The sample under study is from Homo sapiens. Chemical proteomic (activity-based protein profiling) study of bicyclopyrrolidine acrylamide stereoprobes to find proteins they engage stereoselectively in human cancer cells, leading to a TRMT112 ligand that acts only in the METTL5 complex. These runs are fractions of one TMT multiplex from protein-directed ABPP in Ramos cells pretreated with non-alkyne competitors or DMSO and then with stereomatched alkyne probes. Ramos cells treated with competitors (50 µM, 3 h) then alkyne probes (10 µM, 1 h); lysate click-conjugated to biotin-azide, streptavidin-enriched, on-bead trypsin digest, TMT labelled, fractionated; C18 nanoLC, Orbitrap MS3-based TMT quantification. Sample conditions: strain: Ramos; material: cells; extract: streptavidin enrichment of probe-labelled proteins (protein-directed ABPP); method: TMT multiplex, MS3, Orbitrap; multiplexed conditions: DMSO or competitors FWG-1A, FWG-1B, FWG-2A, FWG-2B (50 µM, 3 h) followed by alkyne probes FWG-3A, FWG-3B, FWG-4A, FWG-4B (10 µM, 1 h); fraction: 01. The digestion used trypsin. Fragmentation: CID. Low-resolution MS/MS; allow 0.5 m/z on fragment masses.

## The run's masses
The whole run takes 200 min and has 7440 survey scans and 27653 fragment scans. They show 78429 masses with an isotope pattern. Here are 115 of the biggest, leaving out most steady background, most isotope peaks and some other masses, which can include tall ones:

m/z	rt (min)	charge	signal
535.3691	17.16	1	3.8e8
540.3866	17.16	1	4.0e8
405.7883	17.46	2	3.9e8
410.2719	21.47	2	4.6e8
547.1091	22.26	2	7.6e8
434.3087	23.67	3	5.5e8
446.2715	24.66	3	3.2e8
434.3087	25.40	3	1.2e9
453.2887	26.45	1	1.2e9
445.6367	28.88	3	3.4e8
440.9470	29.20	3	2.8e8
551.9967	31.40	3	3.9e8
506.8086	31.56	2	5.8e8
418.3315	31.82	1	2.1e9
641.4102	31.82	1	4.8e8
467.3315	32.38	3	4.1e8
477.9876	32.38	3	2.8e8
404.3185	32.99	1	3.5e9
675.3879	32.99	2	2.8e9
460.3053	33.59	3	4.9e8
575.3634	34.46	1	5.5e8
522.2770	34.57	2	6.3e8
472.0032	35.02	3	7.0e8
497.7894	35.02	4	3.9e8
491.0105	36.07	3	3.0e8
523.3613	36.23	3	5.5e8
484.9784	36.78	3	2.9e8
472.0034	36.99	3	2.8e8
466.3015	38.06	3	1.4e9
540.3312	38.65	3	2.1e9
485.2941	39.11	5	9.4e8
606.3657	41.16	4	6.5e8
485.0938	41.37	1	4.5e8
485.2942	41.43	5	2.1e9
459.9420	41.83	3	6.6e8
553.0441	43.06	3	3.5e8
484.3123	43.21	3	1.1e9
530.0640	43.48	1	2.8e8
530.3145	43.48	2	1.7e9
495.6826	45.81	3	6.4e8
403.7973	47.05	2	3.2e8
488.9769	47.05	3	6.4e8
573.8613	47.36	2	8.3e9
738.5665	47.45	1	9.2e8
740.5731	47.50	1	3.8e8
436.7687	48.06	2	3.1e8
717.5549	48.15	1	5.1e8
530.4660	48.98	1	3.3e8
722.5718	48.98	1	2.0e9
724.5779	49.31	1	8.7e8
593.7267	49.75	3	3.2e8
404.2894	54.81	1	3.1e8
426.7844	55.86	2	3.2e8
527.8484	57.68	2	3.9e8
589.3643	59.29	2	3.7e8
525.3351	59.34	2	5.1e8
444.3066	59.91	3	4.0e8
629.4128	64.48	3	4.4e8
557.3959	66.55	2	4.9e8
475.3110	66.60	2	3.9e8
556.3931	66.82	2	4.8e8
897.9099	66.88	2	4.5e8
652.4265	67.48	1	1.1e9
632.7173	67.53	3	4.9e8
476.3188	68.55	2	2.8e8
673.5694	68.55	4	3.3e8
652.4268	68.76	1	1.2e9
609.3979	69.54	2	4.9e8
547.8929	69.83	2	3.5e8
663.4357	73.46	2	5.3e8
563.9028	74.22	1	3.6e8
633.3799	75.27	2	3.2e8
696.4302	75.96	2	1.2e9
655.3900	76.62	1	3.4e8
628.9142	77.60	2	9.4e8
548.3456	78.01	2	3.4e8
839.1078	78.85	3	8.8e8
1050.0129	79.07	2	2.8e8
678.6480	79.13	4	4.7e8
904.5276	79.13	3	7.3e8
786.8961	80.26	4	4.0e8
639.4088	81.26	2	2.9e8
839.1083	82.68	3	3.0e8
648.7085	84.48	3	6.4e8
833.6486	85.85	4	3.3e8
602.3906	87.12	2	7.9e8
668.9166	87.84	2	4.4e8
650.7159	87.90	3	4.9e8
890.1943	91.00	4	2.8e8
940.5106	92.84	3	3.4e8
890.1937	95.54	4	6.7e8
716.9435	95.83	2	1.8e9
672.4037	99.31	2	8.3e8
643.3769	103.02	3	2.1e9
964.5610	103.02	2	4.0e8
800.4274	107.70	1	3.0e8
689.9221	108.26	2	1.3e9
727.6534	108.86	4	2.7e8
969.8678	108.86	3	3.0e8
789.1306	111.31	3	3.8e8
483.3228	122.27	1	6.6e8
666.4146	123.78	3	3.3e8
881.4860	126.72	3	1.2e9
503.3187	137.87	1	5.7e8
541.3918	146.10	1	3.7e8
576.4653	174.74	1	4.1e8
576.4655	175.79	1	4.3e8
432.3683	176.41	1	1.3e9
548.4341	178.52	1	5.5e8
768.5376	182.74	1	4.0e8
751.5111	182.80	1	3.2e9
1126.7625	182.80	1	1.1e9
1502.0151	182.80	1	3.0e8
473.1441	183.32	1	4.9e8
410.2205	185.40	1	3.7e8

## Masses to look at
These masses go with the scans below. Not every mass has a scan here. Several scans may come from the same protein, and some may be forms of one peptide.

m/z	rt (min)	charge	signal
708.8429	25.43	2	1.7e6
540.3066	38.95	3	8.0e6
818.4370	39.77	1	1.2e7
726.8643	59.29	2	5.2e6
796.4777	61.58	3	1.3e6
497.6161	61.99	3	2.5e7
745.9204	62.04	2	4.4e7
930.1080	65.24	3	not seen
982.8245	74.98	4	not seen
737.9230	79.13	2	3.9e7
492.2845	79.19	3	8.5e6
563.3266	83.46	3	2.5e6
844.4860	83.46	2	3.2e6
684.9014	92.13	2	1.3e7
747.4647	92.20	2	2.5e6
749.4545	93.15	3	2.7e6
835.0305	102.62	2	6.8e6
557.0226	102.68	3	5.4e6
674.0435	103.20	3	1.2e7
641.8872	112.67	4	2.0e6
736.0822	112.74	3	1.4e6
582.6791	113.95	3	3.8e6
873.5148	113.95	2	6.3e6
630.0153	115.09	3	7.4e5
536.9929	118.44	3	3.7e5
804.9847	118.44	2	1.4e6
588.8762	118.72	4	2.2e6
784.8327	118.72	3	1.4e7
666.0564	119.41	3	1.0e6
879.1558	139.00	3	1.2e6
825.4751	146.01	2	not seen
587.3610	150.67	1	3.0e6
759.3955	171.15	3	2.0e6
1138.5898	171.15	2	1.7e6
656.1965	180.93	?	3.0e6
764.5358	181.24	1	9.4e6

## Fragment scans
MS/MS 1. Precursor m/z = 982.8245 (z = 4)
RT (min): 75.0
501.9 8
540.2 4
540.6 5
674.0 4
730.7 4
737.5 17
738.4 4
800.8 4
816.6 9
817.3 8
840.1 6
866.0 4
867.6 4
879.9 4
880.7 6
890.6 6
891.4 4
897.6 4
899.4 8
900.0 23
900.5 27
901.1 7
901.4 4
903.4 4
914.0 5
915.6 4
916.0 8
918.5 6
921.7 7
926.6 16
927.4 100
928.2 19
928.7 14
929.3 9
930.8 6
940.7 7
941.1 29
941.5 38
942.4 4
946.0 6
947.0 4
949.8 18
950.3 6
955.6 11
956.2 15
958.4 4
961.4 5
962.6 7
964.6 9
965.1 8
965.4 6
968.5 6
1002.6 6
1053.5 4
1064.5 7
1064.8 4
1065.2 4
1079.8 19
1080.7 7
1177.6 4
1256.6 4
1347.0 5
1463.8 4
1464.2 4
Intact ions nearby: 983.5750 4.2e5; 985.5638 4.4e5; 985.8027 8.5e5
Peptide matches: {"[+304.2071]-K[+304.2071]PPAPPSPVQSQSPSTNWSPAVPVK[+304.2071]K[+304.2071]": "probable, 90%"}
Source protein: Serine/arginine repetitive matrix protein 1 (SRRM1, Q8IYB3)
Peak assignments: 501.9 [b4 2+] | 737.5 [b1] | 738.4 [b1 13C] | 816.6 [b2-H2O] | 955.6 [b13 2+] | 964.6 [y3-H2O] | 1002.6 [b4] | 1053.5 [y14 2+] | 1079.8 [y4] | 1080.7 [y4 13C] | 1347.0 [y7] | 1463.8 [y22 2+]

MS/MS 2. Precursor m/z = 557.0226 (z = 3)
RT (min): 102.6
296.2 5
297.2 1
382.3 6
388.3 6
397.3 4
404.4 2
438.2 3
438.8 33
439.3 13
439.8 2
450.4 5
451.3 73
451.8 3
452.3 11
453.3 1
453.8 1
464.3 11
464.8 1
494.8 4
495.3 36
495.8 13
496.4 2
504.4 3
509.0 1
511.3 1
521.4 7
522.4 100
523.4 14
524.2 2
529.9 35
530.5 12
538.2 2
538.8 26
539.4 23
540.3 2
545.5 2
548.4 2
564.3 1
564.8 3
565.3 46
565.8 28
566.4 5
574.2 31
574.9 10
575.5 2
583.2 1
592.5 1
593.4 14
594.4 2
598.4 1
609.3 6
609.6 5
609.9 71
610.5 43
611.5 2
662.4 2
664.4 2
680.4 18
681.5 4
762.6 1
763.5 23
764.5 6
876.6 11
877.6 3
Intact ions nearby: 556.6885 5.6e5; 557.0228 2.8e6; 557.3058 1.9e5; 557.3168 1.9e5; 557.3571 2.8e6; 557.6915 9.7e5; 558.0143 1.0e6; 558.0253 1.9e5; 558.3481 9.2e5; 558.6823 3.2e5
Peptide matches: {"[+304.2071]-VPYVIISAAK[+304.2071]": "confident, 99%"}
Source protein: DNA polymerase delta catalytic subunit (POLD1, P28340)
Peak assignments: 388.3 [y5-H2O 2+] | 397.3 [y5 2+] | 438.8 [b5 2+] | 451.3 [y1] | 495.3 [b6 2+] | 504.4 [y2-H2O] | 522.4 [y2] | 523.4 [y2 13C] | 529.9 [b7-H2O 2+] | 538.8 [b7 2+] | 565.3 [b8-H2O 2+] | 574.2 [b8 2+] | 593.4 [y3] | 594.4 [y3 13C] | 609.9 [b9 2+] | 662.4 [y4-H2O] | 680.4 [y4] | 681.5 [y4 13C] | 763.5 [b4] | 764.5 [b4 13C] | 876.6 [b5] | 877.6 [b5 13C]

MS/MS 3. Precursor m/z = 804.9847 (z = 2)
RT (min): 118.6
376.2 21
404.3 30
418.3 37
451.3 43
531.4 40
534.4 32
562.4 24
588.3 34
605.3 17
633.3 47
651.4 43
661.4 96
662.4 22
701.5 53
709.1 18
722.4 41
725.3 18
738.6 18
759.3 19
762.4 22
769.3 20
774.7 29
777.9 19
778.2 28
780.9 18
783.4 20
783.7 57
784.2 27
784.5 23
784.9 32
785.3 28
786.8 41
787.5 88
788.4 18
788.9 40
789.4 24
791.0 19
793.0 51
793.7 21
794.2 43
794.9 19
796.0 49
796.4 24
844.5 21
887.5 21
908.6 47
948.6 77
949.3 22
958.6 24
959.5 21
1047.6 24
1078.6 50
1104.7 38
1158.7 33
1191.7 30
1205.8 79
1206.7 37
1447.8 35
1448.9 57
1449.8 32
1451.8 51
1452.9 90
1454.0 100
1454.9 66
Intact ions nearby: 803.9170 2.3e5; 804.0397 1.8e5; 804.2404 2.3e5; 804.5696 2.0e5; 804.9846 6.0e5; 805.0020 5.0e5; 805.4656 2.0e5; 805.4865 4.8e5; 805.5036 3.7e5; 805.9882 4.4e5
Peptide matches: {"[+304.2071]-VTGVPLSYLLSR": "confident, 99%"}
Source protein: DNA polymerase delta catalytic subunit (POLD1, P28340)
Peak assignments: 376.2 [a1] | 404.3 [b1] | 534.4 [a3] | 562.4 [b3] | 651.4 [y5] | 661.4 [b4] | 662.4 [b4 13C] | 738.6 [y6] | 796.0 [precursor-H2O 2+] | 948.6 [y8] | 958.6 [b7] | 1047.6 [y9] | 1104.7 [y10] | 1205.8 [y11] | 1206.7 [y11 13C]

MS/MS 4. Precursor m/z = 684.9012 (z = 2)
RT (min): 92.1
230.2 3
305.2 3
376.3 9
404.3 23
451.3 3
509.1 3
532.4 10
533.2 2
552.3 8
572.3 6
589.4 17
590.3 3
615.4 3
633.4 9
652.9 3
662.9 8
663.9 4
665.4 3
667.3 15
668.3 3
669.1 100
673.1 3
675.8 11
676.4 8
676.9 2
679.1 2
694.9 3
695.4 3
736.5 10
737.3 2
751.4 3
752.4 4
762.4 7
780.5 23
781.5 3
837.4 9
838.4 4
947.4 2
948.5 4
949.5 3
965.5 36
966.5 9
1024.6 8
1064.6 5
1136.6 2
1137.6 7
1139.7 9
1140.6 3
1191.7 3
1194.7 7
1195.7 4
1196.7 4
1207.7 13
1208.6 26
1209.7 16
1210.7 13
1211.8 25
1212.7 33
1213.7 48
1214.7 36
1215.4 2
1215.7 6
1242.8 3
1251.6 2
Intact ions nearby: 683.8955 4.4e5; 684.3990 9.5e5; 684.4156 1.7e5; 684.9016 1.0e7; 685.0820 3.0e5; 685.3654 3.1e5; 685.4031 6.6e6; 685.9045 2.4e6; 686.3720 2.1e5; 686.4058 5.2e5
Peptide matches: {"[+304.2071]-VQTFPFLGR": "confident, 99%"}
Source protein: DNA polymerase delta catalytic subunit (POLD1, P28340)
Peak assignments: 376.3 [a1] | 404.3 [b1] | 532.4 [b2] | 533.2 [b2 13C] | 572.3 [y5-NH3] | 589.4 [y5] | 590.3 [y5 13C] | 615.4 [b3-H2O] | 633.4 [b3] | 675.8 [precursor-H2O 2+] | 736.5 [y6] | 737.3 [y6 13C] | 762.4 [b4-H2O] | 780.5 [b4] | 781.5 [b4 13C] | 837.4 [y7] | 838.4 [y7 13C] | 948.5 [y8-NH3] | 965.5 [y8] | 966.5 [y8 13C] | 1024.6 [b6] | 1137.6 [b7] | 1194.7 [b8] | 1195.7 [b8 13C]

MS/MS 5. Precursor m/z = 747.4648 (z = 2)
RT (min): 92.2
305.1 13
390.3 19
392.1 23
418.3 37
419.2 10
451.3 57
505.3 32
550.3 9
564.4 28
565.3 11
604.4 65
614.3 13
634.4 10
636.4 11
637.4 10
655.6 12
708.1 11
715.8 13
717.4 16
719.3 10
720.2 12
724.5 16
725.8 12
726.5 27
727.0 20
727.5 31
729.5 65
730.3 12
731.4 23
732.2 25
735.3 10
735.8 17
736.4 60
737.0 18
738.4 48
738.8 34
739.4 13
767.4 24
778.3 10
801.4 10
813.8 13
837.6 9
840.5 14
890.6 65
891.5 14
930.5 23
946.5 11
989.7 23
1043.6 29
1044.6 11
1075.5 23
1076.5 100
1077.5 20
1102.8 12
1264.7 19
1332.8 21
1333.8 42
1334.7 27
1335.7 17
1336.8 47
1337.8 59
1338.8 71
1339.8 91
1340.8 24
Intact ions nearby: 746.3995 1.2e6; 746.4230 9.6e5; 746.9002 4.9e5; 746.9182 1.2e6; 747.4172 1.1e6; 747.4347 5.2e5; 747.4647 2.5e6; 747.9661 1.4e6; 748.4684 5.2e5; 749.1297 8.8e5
Peptide matches: {"[+304.2071]-SLVYYLK[+304.2071]": "confident, 99%"}
Source protein: DDB1- and CUL4-associated factor 12 (DCAF12, Q5T6F0)
Peak assignments: 392.1 [b1] | 451.3 [y1] | 505.3 [b2] | 564.4 [y2] | 565.3 [y2 13C] | 604.4 [b3] | 727.5 [y3] | 738.4 [precursor-H2O 2+] | 767.4 [b4] | 890.6 [y4] | 891.5 [y4 13C] | 930.5 [b5] | 989.7 [y5] | 1043.6 [b6] | 1044.6 [b6 13C] | 1102.8 [y6]

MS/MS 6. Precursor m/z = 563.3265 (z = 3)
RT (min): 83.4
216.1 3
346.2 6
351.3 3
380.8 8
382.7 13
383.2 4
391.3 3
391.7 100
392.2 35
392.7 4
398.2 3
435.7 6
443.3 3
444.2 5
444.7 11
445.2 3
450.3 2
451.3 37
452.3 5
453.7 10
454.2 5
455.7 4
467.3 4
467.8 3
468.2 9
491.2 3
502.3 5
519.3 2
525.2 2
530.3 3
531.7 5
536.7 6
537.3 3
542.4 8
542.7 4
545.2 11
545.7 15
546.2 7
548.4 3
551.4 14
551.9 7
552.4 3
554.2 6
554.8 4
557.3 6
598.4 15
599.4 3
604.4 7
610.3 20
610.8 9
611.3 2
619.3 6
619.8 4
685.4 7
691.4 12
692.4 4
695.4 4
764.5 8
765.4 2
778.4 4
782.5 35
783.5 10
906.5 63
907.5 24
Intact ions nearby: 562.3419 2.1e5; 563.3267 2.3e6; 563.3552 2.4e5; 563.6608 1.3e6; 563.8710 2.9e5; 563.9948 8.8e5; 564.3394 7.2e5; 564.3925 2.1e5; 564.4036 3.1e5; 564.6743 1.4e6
Peptide matches: {"[+304.2071]-WLSSQPSFK[+304.2071]": "confident, 99%"}
Source protein: Cyclin-T1 (CCNT1, O60563)
Peak assignments: 380.8 [b4-H2O 2+] | 382.7 [y4-H2O 2+] | 391.7 [y4 2+] | 444.7 [b5-H2O 2+] | 451.3 [y1] | 452.3 [y1 13C] | 453.7 [b5 2+] | 491.2 [b1] | 502.3 [b6 2+] | 545.7 [b7 2+] | 598.4 [y2] | 604.4 [b2] | 610.3 [b8-H2O 2+] | 619.3 [b8 2+] | 685.4 [y3] | 691.4 [b3] | 692.4 [b3 13C] | 778.4 [b4] | 782.5 [y4] | 783.5 [y4 13C] | 906.5 [b5] | 907.5 [b5 13C]

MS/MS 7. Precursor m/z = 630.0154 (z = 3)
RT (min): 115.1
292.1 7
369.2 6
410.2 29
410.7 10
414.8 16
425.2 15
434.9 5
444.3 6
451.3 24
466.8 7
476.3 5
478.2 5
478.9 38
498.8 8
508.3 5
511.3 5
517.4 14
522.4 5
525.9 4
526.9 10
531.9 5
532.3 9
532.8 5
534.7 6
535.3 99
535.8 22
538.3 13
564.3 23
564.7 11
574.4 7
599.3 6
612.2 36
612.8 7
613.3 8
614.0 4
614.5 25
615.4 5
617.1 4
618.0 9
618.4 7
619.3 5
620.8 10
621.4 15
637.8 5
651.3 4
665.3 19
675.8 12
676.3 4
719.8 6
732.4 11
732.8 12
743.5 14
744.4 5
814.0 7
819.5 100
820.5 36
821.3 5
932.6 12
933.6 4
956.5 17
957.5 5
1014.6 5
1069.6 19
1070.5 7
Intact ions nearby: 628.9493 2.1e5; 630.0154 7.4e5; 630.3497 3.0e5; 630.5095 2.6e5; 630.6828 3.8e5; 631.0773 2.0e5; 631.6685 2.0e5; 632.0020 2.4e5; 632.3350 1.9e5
Peptide matches: {"[+304.2071]-SLC[+57.0215]YQLPALLYSR": "confident, 99%"}
Source protein: ATP-dependent DNA helicase Q4 (RECQL4, O94761)
Peak assignments: 410.2 [y7 2+] | 414.8 [b4 2+] | 425.2 [y3] | 466.8 [y8 2+] | 478.9 [b5 2+] | 535.3 [b6 2+] | 538.3 [y4] | 612.2 [y10 2+] | 651.3 [y5] | 665.3 [b3] | 675.8 [b9 2+] | 732.8 [b10 2+] | 814.0 [b11 2+] | 819.5 [y7] | 820.5 [y7 13C] | 932.6 [y8] | 933.6 [y8 13C] | 956.5 [b5] | 957.5 [b5 13C] | 1069.6 [b6] | 1070.5 [b6 13C]

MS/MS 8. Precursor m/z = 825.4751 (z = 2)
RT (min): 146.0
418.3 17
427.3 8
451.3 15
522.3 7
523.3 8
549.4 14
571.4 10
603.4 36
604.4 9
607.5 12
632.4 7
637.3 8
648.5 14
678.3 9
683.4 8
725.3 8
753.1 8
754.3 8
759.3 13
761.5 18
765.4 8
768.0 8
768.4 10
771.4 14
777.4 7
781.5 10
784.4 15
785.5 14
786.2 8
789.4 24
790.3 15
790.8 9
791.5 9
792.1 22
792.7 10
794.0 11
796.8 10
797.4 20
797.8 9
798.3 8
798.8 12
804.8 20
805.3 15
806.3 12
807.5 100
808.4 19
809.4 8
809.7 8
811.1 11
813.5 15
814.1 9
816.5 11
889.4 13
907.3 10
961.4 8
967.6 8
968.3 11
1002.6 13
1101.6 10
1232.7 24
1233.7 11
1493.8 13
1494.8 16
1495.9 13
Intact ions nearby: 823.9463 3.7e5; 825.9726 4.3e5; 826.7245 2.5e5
Peptide matches: {"[+304.2071]-LMVLVNAVEMAR": "probable, 90%"}
Source protein: DNA polymerase delta catalytic subunit (POLD1, P28340)
Peak assignments: 418.3 [b1] | 549.4 [b2] | 648.5 [b3] | 761.5 [b4] | 816.5 [precursor-H2O 2+] | 889.4 [y8] | 1002.6 [y9] | 1101.6 [y10] | 1232.7 [y11] | 1233.7 [y11 13C]

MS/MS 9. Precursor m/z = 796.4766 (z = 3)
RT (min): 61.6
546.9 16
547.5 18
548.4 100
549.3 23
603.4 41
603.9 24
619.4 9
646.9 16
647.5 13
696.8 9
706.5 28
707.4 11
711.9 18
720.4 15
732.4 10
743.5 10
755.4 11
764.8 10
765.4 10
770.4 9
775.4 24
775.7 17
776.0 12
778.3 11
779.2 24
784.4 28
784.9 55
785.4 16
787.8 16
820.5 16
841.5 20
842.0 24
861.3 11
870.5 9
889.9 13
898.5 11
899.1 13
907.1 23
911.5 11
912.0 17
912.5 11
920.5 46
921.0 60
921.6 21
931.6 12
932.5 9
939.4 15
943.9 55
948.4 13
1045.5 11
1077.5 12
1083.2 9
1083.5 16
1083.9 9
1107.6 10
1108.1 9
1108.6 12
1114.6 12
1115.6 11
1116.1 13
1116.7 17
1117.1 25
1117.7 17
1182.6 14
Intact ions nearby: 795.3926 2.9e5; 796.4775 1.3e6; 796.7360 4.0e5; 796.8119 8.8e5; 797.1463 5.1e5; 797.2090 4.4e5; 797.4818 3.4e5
Peptide matches: {"[+304.2071]-K[+304.2071]NQLISFQNGTPK[+304.2071]": "confident, 99%"}
Source protein: Fanconi anemia group B protein (FANCB, Q8NB91)
Peak assignments: 546.9 [b4 2+] | 548.4 [y2] | 549.3 [y2 13C] | 603.4 [b5 2+] | 646.9 [b6 2+] | 706.5 [y4] | 707.4 [y4 13C] | 720.4 [b7 2+] | 784.9 [b8 2+] | 820.5 [y5] | 841.5 [b9 2+] | 921.0 [b11 2+] | 948.4 [y6] | 1182.6 [y8]

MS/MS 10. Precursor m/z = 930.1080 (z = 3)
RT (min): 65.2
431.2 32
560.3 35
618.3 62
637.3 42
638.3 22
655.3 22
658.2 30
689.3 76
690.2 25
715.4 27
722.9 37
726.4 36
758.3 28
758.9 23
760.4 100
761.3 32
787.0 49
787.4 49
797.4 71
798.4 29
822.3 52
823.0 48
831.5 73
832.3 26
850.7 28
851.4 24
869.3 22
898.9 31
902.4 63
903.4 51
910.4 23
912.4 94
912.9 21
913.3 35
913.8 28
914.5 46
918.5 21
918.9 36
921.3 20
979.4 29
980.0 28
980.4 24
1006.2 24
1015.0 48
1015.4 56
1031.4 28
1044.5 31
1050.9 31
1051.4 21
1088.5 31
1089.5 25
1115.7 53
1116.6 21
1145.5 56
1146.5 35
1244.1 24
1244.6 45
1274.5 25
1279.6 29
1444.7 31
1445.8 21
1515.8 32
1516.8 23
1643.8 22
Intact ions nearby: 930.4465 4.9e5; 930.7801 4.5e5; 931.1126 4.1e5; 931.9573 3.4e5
Peptide matches: {"[+304.2071]-ALEPEAEAEAEAGAGGEAAAEEGAAGR": "confident, 99%"}
Source protein: Zinc finger protein 653 (ZNF653, Q96CK0)
Peak assignments: 431.2 [y5] | 560.3 [y6] | 618.3 [b3] | 637.3 [y15 2+] | 689.3 [y7] | 690.2 [y7 13C] | 715.4 [b4] | 760.4 [y8] | 761.3 [y8 13C] | 787.0 [b13 2+] | 822.3 [b14 2+] | 831.5 [y9] | 832.3 [y9 13C] | 850.7 [b15 2+] | 902.4 [y10] | 979.4 [b18 2+] | 1006.2 [b19-H2O 2+] | 1015.4 [b19 2+] | 1031.4 [y11] | 1044.5 [b7] | 1050.9 [b20 2+] | 1088.5 [y12] | 1089.5 [y12 13C] | 1145.5 [y13] | 1146.5 [y13 13C] | 1244.1 [b24 2+] | 1244.6 [b9] | 1279.6 [b25 2+] | 1444.7 [b11] | 1445.8 [b11 13C] | 1515.8 [b12] | 1516.8 [b12 13C] | 1643.8 [b14]

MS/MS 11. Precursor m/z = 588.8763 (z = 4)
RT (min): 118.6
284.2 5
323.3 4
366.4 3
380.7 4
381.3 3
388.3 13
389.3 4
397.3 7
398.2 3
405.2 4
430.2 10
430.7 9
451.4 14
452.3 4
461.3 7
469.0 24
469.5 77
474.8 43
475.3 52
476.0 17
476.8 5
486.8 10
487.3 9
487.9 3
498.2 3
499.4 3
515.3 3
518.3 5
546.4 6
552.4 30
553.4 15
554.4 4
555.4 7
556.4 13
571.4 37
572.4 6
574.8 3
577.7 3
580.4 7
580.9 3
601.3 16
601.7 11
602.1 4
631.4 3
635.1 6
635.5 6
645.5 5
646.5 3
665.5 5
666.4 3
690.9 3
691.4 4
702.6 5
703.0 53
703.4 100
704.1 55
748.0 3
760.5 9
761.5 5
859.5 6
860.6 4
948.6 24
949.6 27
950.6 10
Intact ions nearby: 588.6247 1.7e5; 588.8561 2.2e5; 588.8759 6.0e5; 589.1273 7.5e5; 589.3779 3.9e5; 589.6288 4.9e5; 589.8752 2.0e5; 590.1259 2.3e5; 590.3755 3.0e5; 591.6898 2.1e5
Peptide matches: {"[+304.2071]-VNLEVIK[+304.2071]PWITK[+304.2071]": "confident, 99%"}
Source protein: Serine/arginine repetitive matrix protein 1 (SRRM1, Q8IYB3)
Peak assignments: 451.4 [y1] | 452.3 [y1 13C] | 474.8 [y5 2+] | 486.8 [b6 2+] | 518.3 [b2] | 552.4 [y2] | 553.4 [y2 13C] | 631.4 [b3] | 665.5 [y3] | 666.4 [y3 13C] | 703.4 [b7 2+] | 760.5 [b4] | 761.5 [b4 13C] | 859.5 [b5] | 948.6 [y5]

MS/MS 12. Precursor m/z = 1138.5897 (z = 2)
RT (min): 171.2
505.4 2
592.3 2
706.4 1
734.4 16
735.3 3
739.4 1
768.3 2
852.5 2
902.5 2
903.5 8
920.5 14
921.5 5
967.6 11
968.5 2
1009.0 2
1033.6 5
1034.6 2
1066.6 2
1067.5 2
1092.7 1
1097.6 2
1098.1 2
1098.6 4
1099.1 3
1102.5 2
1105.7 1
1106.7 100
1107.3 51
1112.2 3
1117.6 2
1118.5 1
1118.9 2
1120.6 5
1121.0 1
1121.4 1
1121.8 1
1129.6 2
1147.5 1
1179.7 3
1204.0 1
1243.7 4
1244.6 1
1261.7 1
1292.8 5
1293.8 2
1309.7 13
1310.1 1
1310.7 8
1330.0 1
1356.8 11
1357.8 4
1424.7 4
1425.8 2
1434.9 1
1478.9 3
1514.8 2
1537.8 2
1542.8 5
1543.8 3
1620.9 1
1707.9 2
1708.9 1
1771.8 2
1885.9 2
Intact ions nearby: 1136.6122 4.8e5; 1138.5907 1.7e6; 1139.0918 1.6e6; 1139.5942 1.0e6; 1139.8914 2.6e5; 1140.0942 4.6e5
Peptide matches: {"[+304.2071]-SISM[+15.9949]IDYLIWPWFER": "confident, 99%"}
Source protein: Glutathione S-transferase omega-1 (GSTO1, P78417)
Peak assignments: 592.3 [b3] | 734.4 [y5] | 735.3 [y5 13C] | 852.5 [b5] | 903.5 [y6-NH3] | 920.5 [y6] | 921.5 [y6 13C] | 967.6 [b6] | 968.5 [b6 13C] | 1033.6 [y7] | 1034.6 [y7 13C] | 1102.5 [a7] | 1243.7 [b8] | 1244.6 [b8 13C] | 1292.8 [y9-NH3] | 1293.8 [y9-NH3 13C] | 1309.7 [y9] | 1356.8 [b9] | 1357.8 [b9 13C] | 1424.7 [y10] | 1425.8 [y10 13C] | 1537.8 [y11] | 1542.8 [b10] | 1543.8 [b10 13C] | 1771.8 [y13]

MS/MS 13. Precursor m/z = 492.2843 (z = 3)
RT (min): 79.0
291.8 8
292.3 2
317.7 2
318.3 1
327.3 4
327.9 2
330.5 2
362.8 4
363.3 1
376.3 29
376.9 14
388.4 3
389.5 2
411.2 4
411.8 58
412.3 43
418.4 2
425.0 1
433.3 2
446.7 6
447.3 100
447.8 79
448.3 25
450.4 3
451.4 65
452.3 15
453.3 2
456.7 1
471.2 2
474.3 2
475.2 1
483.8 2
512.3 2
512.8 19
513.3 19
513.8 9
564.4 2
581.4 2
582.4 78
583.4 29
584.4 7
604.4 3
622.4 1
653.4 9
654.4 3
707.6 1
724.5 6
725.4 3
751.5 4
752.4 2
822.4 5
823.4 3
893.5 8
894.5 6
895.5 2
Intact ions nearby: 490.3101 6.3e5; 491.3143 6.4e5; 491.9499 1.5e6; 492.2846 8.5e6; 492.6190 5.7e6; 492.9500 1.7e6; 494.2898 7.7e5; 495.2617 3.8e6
Peptide matches: {"[+304.2071]-LWM[+15.9949]AAMK[+304.2071]": "confident, 99%"}
Source protein: Glutathione S-transferase omega-1 (GSTO1, P78417)
Peak assignments: 291.8 [y2 2+] | 327.3 [y3 2+] | 362.8 [y4 2+] | 376.3 [b3 2+] | 411.8 [b4 2+] | 433.3 [y1-H2O] | 447.3 [b5 2+] | 451.4 [y1] | 452.3 [y1 13C] | 513.3 [b6 2+] | 564.4 [y2-H2O] | 582.4 [y2] | 583.4 [y2 13C] | 604.4 [b2] | 653.4 [y3] | 654.4 [y3 13C] | 724.5 [y4] | 725.4 [y4 13C] | 751.5 [b3] | 752.4 [b3 13C] | 822.4 [b4] | 823.4 [b4 13C] | 893.5 [b5]

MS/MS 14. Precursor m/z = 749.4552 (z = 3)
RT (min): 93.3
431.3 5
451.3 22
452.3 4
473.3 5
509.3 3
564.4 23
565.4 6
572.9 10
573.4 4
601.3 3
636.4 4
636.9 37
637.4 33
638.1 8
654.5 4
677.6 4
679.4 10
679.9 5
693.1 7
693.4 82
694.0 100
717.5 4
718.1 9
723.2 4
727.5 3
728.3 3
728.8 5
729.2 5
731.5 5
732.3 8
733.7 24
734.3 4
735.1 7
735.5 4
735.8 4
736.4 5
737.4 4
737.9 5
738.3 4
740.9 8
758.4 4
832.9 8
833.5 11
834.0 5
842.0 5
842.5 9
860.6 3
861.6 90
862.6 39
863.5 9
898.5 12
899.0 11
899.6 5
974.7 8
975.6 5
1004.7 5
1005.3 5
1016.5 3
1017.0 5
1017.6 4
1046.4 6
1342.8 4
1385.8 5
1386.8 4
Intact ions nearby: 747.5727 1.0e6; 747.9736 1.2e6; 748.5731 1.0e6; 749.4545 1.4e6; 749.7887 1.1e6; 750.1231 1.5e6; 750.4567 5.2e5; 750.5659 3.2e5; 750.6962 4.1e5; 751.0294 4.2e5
Peptide matches: {"[+304.2071]-VLHGYAAQQLPSLLK[+304.2071]": "confident, 99%"}
Source protein: DDB1- and CUL4-associated factor 12 (DCAF12, Q5T6F0)
Peak assignments: 451.3 [y1] | 452.3 [y1 13C] | 564.4 [y2] | 565.4 [y2 13C] | 572.9 [b8 2+] | 636.9 [b9 2+] | 654.5 [b3] | 677.6 [y3] | 693.4 [b10 2+] | 832.9 [b13-H2O 2+] | 842.0 [b13 2+] | 861.6 [y5] | 862.6 [y5 13C] | 898.5 [b14 2+] | 974.7 [y6] | 975.6 [y6 13C] | 1016.5 [b7] | 1385.8 [b10] | 1386.8 [b10 13C]

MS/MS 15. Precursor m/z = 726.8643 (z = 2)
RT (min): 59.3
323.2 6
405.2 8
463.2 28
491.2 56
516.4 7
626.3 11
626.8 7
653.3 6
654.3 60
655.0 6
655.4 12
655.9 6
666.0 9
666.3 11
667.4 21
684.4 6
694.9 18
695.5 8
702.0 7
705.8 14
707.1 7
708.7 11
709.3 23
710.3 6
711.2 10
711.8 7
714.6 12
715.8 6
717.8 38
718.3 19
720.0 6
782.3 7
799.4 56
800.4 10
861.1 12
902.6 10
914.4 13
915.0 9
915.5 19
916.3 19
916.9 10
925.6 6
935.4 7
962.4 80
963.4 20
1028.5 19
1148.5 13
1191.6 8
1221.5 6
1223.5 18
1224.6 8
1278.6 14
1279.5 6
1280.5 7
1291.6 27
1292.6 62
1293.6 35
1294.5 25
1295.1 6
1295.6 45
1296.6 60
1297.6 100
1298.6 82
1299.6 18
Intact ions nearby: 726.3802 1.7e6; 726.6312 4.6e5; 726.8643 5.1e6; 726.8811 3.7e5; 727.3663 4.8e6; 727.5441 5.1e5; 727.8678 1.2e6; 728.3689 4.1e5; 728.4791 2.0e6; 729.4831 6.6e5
Peptide matches: {"[+304.2071]-WYPYNYSR": "confident, 99%"}
Source protein: RNA/RNP complex-1-interacting phosphatase (DUSP11, O75319)
Peak assignments: 463.2 [a1] | 491.2 [b1] | 626.3 [a2] | 654.3 [b2] | 684.4 [y5-H2O] | 717.8 [precursor-H2O 2+] | 782.3 [y6-NH3] | 799.4 [y6] | 800.4 [y6 13C] | 914.4 [b4] | 962.4 [y7] | 963.4 [y7 13C] | 1028.5 [b5] | 1191.6 [b6] | 1278.6 [b7] | 1279.5 [b7 13C]

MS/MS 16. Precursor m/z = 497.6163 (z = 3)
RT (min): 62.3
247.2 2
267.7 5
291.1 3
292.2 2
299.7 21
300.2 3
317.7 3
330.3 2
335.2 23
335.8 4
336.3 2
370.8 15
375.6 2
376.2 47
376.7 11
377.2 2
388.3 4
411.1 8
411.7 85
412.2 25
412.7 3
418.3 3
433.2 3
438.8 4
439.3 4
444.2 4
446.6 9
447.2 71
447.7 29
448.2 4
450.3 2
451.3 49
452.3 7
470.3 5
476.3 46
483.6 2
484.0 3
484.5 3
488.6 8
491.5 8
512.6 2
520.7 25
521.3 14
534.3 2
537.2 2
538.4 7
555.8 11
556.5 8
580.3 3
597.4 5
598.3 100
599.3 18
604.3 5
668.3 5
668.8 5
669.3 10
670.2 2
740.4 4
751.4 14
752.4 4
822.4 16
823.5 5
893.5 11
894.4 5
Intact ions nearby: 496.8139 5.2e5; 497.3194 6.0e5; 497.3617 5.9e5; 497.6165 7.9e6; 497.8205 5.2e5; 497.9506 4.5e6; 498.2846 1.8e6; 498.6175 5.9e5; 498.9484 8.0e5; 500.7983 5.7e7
Against scan 13, the neutral mass is about 16.00 Da heavier. The peaks in common include that scan's b2, b3, b3 2+, b4, b4 2+, b5, b5 2+ and y1. Shifted by that mass, divided by the ion's charge: scan 13's y2 to 598.3, y2 2+ to 299.7, y3 to 669.3, y3 2+ to 335.2, y4 to 740.4.
Peptide matches: {"[+304.2071]-LWM[+15.9949]AAM[+15.9949]K[+304.2071]": "confident, 99%"}
Source protein: Glutathione S-transferase omega-1 (GSTO1, P78417)
Peak assignments: 299.7 [y2 2+] | 335.2 [y3 2+] | 370.8 [y4 2+] | 376.2 [b3 2+] | 411.7 [b4 2+] | 418.3 [b1] | 444.2 [y5 2+] | 447.2 [b5 2+] | 451.3 [y1] | 452.3 [y1 13C] | 520.7 [b6 2+] | 537.2 [y6 2+] | 580.3 [y2-H2O] | 598.3 [y2] | 599.3 [y2 13C] | 604.3 [b2] | 669.3 [y3] | 670.2 [y3 13C] | 740.4 [y4] | 751.4 [b3] | 752.4 [b3 13C] | 822.4 [b4] | 823.5 [b4 13C] | 893.5 [b5] | 894.4 [b5 13C]

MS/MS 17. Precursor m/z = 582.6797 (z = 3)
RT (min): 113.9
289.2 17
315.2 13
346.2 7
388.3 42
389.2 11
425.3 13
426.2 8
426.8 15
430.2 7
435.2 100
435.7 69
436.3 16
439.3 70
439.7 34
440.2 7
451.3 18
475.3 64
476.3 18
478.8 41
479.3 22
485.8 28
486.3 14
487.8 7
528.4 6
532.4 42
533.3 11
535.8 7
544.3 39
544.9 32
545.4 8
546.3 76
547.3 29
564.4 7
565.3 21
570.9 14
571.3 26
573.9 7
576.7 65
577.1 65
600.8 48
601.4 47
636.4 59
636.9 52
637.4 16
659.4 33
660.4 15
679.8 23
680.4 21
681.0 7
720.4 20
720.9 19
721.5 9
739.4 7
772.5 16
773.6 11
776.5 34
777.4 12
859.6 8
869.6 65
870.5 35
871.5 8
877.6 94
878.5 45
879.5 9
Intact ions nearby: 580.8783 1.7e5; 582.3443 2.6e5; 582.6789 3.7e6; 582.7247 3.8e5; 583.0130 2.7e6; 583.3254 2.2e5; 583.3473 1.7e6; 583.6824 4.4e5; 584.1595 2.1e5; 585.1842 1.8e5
Peptide matches: {"[+304.2071]-NLPFTPILASVNR": "confident, 99%"}
Source protein: Choline transporter-like protein 1 (SLC44A1, Q8WWI5)
Peak assignments: 289.2 [y2] | 388.3 [y3] | 389.2 [y3 13C] | 435.2 [y8 2+] | 475.3 [y4] | 476.3 [y4 13C] | 478.8 [b6-H2O 2+] | 485.8 [y9 2+] | 487.8 [b6 2+] | 528.4 [y5-H2O] | 532.4 [b2] | 533.3 [b2 13C] | 544.3 [b7 2+] | 546.3 [y5] | 547.3 [y5 13C] | 576.7 [precursor-H2O 3+] | 600.8 [b8 2+] | 636.4 [b9 2+] | 659.4 [y6] | 660.4 [y6 13C] | 772.5 [y7] | 776.5 [b4] | 777.4 [b4 13C] | 859.6 [b5-H2O] | 869.6 [y8] | 870.5 [y8 13C] | 877.6 [b5] | 878.5 [b5 13C]

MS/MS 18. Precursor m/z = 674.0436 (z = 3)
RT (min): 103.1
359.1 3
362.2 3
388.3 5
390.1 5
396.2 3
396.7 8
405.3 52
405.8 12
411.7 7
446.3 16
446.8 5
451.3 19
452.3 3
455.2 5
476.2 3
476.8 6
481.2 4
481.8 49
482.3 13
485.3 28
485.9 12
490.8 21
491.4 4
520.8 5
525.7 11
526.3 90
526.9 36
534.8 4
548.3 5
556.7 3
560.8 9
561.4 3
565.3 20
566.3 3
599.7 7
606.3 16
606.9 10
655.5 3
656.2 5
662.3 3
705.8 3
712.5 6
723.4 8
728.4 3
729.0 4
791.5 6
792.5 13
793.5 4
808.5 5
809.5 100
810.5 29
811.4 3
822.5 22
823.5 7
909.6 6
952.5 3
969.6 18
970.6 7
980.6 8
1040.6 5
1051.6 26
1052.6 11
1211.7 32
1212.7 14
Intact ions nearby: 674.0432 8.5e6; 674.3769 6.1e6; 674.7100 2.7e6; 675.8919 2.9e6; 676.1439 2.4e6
Peptide matches: {"[+304.2071]-GFTLVSAAC[+57.0215]PFNK[+304.2071]": "confident, 99%"}
Source protein: Vezatin (VEZT, Q9HBM0)
Peak assignments: 362.2 [b1] | 405.3 [y4 2+] | 446.3 [b6-H2O 2+] | 451.3 [y1] | 452.3 [y1 13C] | 481.2 [a2] | 481.8 [b7-H2O 2+] | 485.3 [y5 2+] | 490.8 [b7 2+] | 520.8 [y6 2+] | 526.3 [b8 2+] | 565.3 [y2] | 566.3 [y2 13C] | 599.7 [y8 2+] | 606.3 [b9 2+] | 705.8 [y10 2+] | 712.5 [y3] | 723.4 [b4] | 728.4 [b11 2+] | 791.5 [y4-H2O] | 792.5 [y4-NH3] | 793.5 [y4-NH3 13C] | 809.5 [y4] | 810.5 [y4 13C] | 822.5 [b5] | 823.5 [b5 13C] | 909.6 [b6] | 952.5 [y5-NH3] | 969.6 [y5] | 970.6 [y5 13C] | 980.6 [b7] | 1040.6 [y6] | 1051.6 [b8] | 1052.6 [b8 13C] | 1211.7 [b9] | 1212.7 [b9 13C]

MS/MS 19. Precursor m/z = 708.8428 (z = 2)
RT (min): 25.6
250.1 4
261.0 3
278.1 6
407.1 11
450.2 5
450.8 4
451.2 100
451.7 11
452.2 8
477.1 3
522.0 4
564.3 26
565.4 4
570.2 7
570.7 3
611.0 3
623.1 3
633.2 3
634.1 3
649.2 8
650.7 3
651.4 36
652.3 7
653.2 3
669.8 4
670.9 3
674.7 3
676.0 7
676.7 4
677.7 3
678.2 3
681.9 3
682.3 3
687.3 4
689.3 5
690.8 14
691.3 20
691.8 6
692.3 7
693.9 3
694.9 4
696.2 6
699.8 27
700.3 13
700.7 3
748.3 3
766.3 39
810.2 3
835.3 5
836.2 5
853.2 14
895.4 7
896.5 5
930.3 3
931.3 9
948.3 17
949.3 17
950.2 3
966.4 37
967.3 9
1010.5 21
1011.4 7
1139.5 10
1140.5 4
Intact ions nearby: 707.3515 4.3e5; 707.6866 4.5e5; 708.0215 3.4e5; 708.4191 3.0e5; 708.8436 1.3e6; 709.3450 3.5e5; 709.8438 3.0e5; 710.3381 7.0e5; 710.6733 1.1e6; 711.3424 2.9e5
Peptide matches: {"NYEDEDSLK[+304.2071]": "confident, 99%"}
Source protein: DNA topoisomerase 2-alpha (TOP2A, P11388)
Peak assignments: 250.1 [a2] | 261.0 [b2-NH3] | 278.1 [b2] | 407.1 [b3] | 451.2 [y1] | 522.0 [b4] | 564.3 [y2] | 565.4 [y2 13C] | 570.2 [y7 2+] | 633.2 [b5-H2O] | 651.4 [y3] | 652.3 [y3 13C] | 699.8 [precursor-H2O 2+] | 766.3 [y4] | 836.2 [b7-NH3] | 853.2 [b7] | 895.4 [y5] | 896.5 [y5 13C] | 948.3 [b8-H2O] | 966.4 [b8] | 967.3 [b8 13C] | 1010.5 [y6] | 1011.4 [y6 13C] | 1139.5 [y7] | 1140.5 [y7 13C]

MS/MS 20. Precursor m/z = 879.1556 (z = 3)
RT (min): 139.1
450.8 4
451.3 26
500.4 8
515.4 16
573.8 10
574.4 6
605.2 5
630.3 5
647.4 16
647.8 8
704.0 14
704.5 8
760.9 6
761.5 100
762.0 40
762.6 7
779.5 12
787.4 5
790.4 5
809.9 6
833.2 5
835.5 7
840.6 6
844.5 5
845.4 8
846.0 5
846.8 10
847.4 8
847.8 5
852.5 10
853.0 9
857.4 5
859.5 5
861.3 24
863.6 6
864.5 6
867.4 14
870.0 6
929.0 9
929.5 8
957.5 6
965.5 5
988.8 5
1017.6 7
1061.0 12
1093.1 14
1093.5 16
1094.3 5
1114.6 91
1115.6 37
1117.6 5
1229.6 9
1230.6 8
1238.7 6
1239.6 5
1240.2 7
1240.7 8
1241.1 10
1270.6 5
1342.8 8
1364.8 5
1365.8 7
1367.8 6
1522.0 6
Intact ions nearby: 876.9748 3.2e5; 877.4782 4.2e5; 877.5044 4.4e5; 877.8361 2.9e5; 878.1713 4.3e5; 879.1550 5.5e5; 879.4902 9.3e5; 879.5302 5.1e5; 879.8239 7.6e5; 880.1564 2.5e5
Peptide matches: {"[+304.2071]-K[+304.2071]YVFFLDPC[+57.0215]NLDLINR": "confident, 99%"}
Source protein: Choline transporter-like protein 1 (SLC44A1, Q8WWI5)
Peak assignments: 500.4 [b3 2+ or y8-H2O 2+] | 515.4 [y4] | 573.8 [b4 2+] | 630.3 [y5] | 647.4 [b5 2+] | 704.0 [b6 2+] | 761.5 [b7 2+] | 857.4 [y7] | 1017.6 [y8] | 1061.0 [b12 2+] | 1114.6 [y9] | 1115.6 [y9 13C] | 1117.6 [b13 2+] | 1229.6 [y10] | 1230.6 [y10 13C] | 1342.8 [y11] | 1522.0 [b7]

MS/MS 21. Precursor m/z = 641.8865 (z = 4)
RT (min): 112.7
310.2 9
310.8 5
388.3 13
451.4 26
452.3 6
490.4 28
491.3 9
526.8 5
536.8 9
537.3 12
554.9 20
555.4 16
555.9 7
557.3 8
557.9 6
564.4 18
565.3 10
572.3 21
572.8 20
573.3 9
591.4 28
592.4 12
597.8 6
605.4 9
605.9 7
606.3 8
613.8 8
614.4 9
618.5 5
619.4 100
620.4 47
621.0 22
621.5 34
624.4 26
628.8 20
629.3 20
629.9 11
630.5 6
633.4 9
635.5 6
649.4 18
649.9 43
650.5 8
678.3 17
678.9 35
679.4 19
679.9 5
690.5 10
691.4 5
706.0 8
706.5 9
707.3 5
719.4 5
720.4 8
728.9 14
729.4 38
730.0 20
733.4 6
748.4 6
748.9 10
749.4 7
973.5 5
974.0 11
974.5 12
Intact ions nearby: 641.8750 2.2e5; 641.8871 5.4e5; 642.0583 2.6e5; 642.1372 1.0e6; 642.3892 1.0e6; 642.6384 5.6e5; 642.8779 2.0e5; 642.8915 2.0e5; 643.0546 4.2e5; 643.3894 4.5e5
Peptide matches: no reliable match

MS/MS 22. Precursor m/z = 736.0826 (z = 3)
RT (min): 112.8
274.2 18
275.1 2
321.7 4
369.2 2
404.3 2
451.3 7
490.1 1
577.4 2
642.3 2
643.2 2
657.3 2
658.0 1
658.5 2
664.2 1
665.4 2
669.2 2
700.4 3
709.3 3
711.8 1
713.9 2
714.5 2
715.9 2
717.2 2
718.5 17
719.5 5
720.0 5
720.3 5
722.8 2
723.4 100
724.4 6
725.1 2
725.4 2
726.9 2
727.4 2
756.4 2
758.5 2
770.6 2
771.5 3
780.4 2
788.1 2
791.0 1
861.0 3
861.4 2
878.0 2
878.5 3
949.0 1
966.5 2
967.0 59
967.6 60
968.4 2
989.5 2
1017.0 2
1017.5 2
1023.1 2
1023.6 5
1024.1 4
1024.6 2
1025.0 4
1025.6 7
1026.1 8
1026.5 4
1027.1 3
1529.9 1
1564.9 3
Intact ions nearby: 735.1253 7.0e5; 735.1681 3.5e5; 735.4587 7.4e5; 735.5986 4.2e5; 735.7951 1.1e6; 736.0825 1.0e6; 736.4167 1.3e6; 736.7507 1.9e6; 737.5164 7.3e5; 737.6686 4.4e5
Peptide matches: {"[+304.2071]-VVVATVAFGMGLDRPDVR": "possible, 50%"}
Source protein: ATP-dependent DNA helicase Q4 (RECQL4, O94761), if the peptide is right
Peak assignments: 274.2 [y2] | 321.7 [y5 2+] | 642.3 [y5] | 756.4 [b5-H2O] | 758.5 [y14-H2O 2+] | 861.0 [b14 2+] | 967.0 [b16 2+] | 1564.9 [b13]

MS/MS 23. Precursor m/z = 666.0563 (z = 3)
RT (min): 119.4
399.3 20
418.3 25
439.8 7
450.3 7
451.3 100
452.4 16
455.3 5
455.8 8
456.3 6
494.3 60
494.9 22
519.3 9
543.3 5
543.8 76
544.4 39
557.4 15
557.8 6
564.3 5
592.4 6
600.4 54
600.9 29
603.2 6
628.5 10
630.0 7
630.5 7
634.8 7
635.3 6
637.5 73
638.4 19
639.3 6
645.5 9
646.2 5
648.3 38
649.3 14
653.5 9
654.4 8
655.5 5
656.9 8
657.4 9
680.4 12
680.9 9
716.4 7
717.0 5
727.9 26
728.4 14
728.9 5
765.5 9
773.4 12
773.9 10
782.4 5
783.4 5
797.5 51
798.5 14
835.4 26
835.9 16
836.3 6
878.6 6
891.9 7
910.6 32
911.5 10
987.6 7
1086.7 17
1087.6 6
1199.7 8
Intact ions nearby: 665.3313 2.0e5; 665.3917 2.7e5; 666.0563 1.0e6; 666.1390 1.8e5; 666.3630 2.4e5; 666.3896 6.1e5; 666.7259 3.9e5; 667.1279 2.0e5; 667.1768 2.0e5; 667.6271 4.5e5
Peptide matches: {"[+304.2071]-LPLSSNAVLC[+57.0215]WK[+304.2071]": "confident, 99%"}
Source protein: Huntingtin-interacting protein 1 (HIP1, O00291)
Peak assignments: 399.3 [y3 2+] | 418.3 [b1] | 451.3 [y1] | 452.4 [y1 13C] | 455.8 [y4 2+] | 494.3 [b7 2+] | 543.8 [b8 2+] | 600.4 [b9 2+ or a3] | 628.5 [b3] | 637.5 [y2] | 638.4 [y2 13C] | 680.4 [b10 2+] | 773.4 [b11 2+] | 797.5 [y3] | 798.5 [y3 13C] | 910.6 [y4] | 911.5 [y4 13C] | 987.6 [b7] | 1086.7 [b8] | 1087.6 [b8 13C] | 1199.7 [b9]

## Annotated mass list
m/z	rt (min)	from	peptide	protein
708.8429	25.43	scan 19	NYEDEDSLK[+304.2071]	TOP2A
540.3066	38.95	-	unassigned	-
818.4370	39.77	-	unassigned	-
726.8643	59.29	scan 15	[+304.2071]-WYPYNYSR	DUSP11
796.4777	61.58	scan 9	[+304.2071]-K[+304.2071]NQLISFQNGTPK[+304.2071]	FANCB
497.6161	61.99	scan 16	[+304.2071]-LWM[+15.9949]AAM[+15.9949]K[+304.2071]	GSTO1
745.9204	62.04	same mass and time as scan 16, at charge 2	[+304.2071]-LWM[+15.9949]AAM[+15.9949]K[+304.2071]	GSTO1
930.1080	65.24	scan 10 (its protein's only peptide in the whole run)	[+304.2071]-ALEPEAEAEAEAGAGGEAAAEEGAAGR	ZNF653 (rests on one peptide)
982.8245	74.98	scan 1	[+304.2071]-K[+304.2071]PPAPPSPVQSQSPSTNWSPAVPVK[+304.2071]K[+304.2071]	SRRM1
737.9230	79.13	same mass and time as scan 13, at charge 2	[+304.2071]-LWM[+15.9949]AAMK[+304.2071]	GSTO1
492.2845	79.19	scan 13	[+304.2071]-LWM[+15.9949]AAMK[+304.2071]	GSTO1
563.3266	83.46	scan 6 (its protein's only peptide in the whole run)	[+304.2071]-WLSSQPSFK[+304.2071]	CCNT1 (rests on one peptide)
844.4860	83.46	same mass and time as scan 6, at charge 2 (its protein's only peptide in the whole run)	[+304.2071]-WLSSQPSFK[+304.2071]	CCNT1 (rests on one peptide)
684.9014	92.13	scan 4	[+304.2071]-VQTFPFLGR	POLD1
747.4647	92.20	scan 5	[+304.2071]-SLVYYLK[+304.2071]	DCAF12
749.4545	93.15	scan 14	[+304.2071]-VLHGYAAQQLPSLLK[+304.2071]	DCAF12
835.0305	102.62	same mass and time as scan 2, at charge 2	[+304.2071]-VPYVIISAAK[+304.2071]	POLD1
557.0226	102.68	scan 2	[+304.2071]-VPYVIISAAK[+304.2071]	POLD1
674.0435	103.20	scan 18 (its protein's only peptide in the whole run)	[+304.2071]-GFTLVSAAC[+57.0215]PFNK[+304.2071]	VEZT (rests on one peptide)
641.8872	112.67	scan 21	unassigned	-
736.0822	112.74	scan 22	[+304.2071]-VVVATVAFGMGLDRPDVR (uncertain)	RECQL4, if the peptide is right
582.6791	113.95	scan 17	[+304.2071]-NLPFTPILASVNR	SLC44A1
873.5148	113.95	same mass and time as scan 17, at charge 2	[+304.2071]-NLPFTPILASVNR	SLC44A1
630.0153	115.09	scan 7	[+304.2071]-SLC[+57.0215]YQLPALLYSR	RECQL4
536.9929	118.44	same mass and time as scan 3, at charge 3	[+304.2071]-VTGVPLSYLLSR	POLD1
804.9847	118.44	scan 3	[+304.2071]-VTGVPLSYLLSR	POLD1
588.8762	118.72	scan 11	[+304.2071]-VNLEVIK[+304.2071]PWITK[+304.2071]	SRRM1
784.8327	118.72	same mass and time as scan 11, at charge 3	[+304.2071]-VNLEVIK[+304.2071]PWITK[+304.2071]	SRRM1
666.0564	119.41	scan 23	[+304.2071]-LPLSSNAVLC[+57.0215]WK[+304.2071]	HIP1
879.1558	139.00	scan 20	[+304.2071]-K[+304.2071]YVFFLDPC[+57.0215]NLDLINR	SLC44A1
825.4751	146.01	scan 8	[+304.2071]-LMVLVNAVEMAR	POLD1
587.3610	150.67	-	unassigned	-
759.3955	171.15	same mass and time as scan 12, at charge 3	[+304.2071]-SISM[+15.9949]IDYLIWPWFER	GSTO1
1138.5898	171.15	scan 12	[+304.2071]-SISM[+15.9949]IDYLIWPWFER	GSTO1
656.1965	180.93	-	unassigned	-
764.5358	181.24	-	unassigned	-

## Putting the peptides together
- Scans 1 and 11: 2 peptides of Serine/arginine repetitive matrix protein 1 (SRRM1, Q8IYB3). These scans cover residues 43-54 and 763-788 of its 904 residues.
- Scans 2, 3, 4 and 8: 4 peptides of DNA polymerase delta catalytic subunit (POLD1, P28340). These scans cover residues 415-423, 526-549 and 922-931 of its 1107 residues.
- Scans 5 and 14: 2 peptides of DDB1- and CUL4-associated factor 12 (DCAF12, Q5T6F0). These scans cover residues 45-51 and 66-80 of its 453 residues.
- Scans 12, 13 and 16: 2 peptides of Glutathione S-transferase omega-1 (GSTO1, P78417). These scans cover residues 169-183 and 201-207 of its 241 residues.
- Scans 17 and 20: 2 peptides of Choline transporter-like protein 1 (SLC44A1, Q8WWI5). These scans cover residues 90-105 and 422-434 of its 657 residues.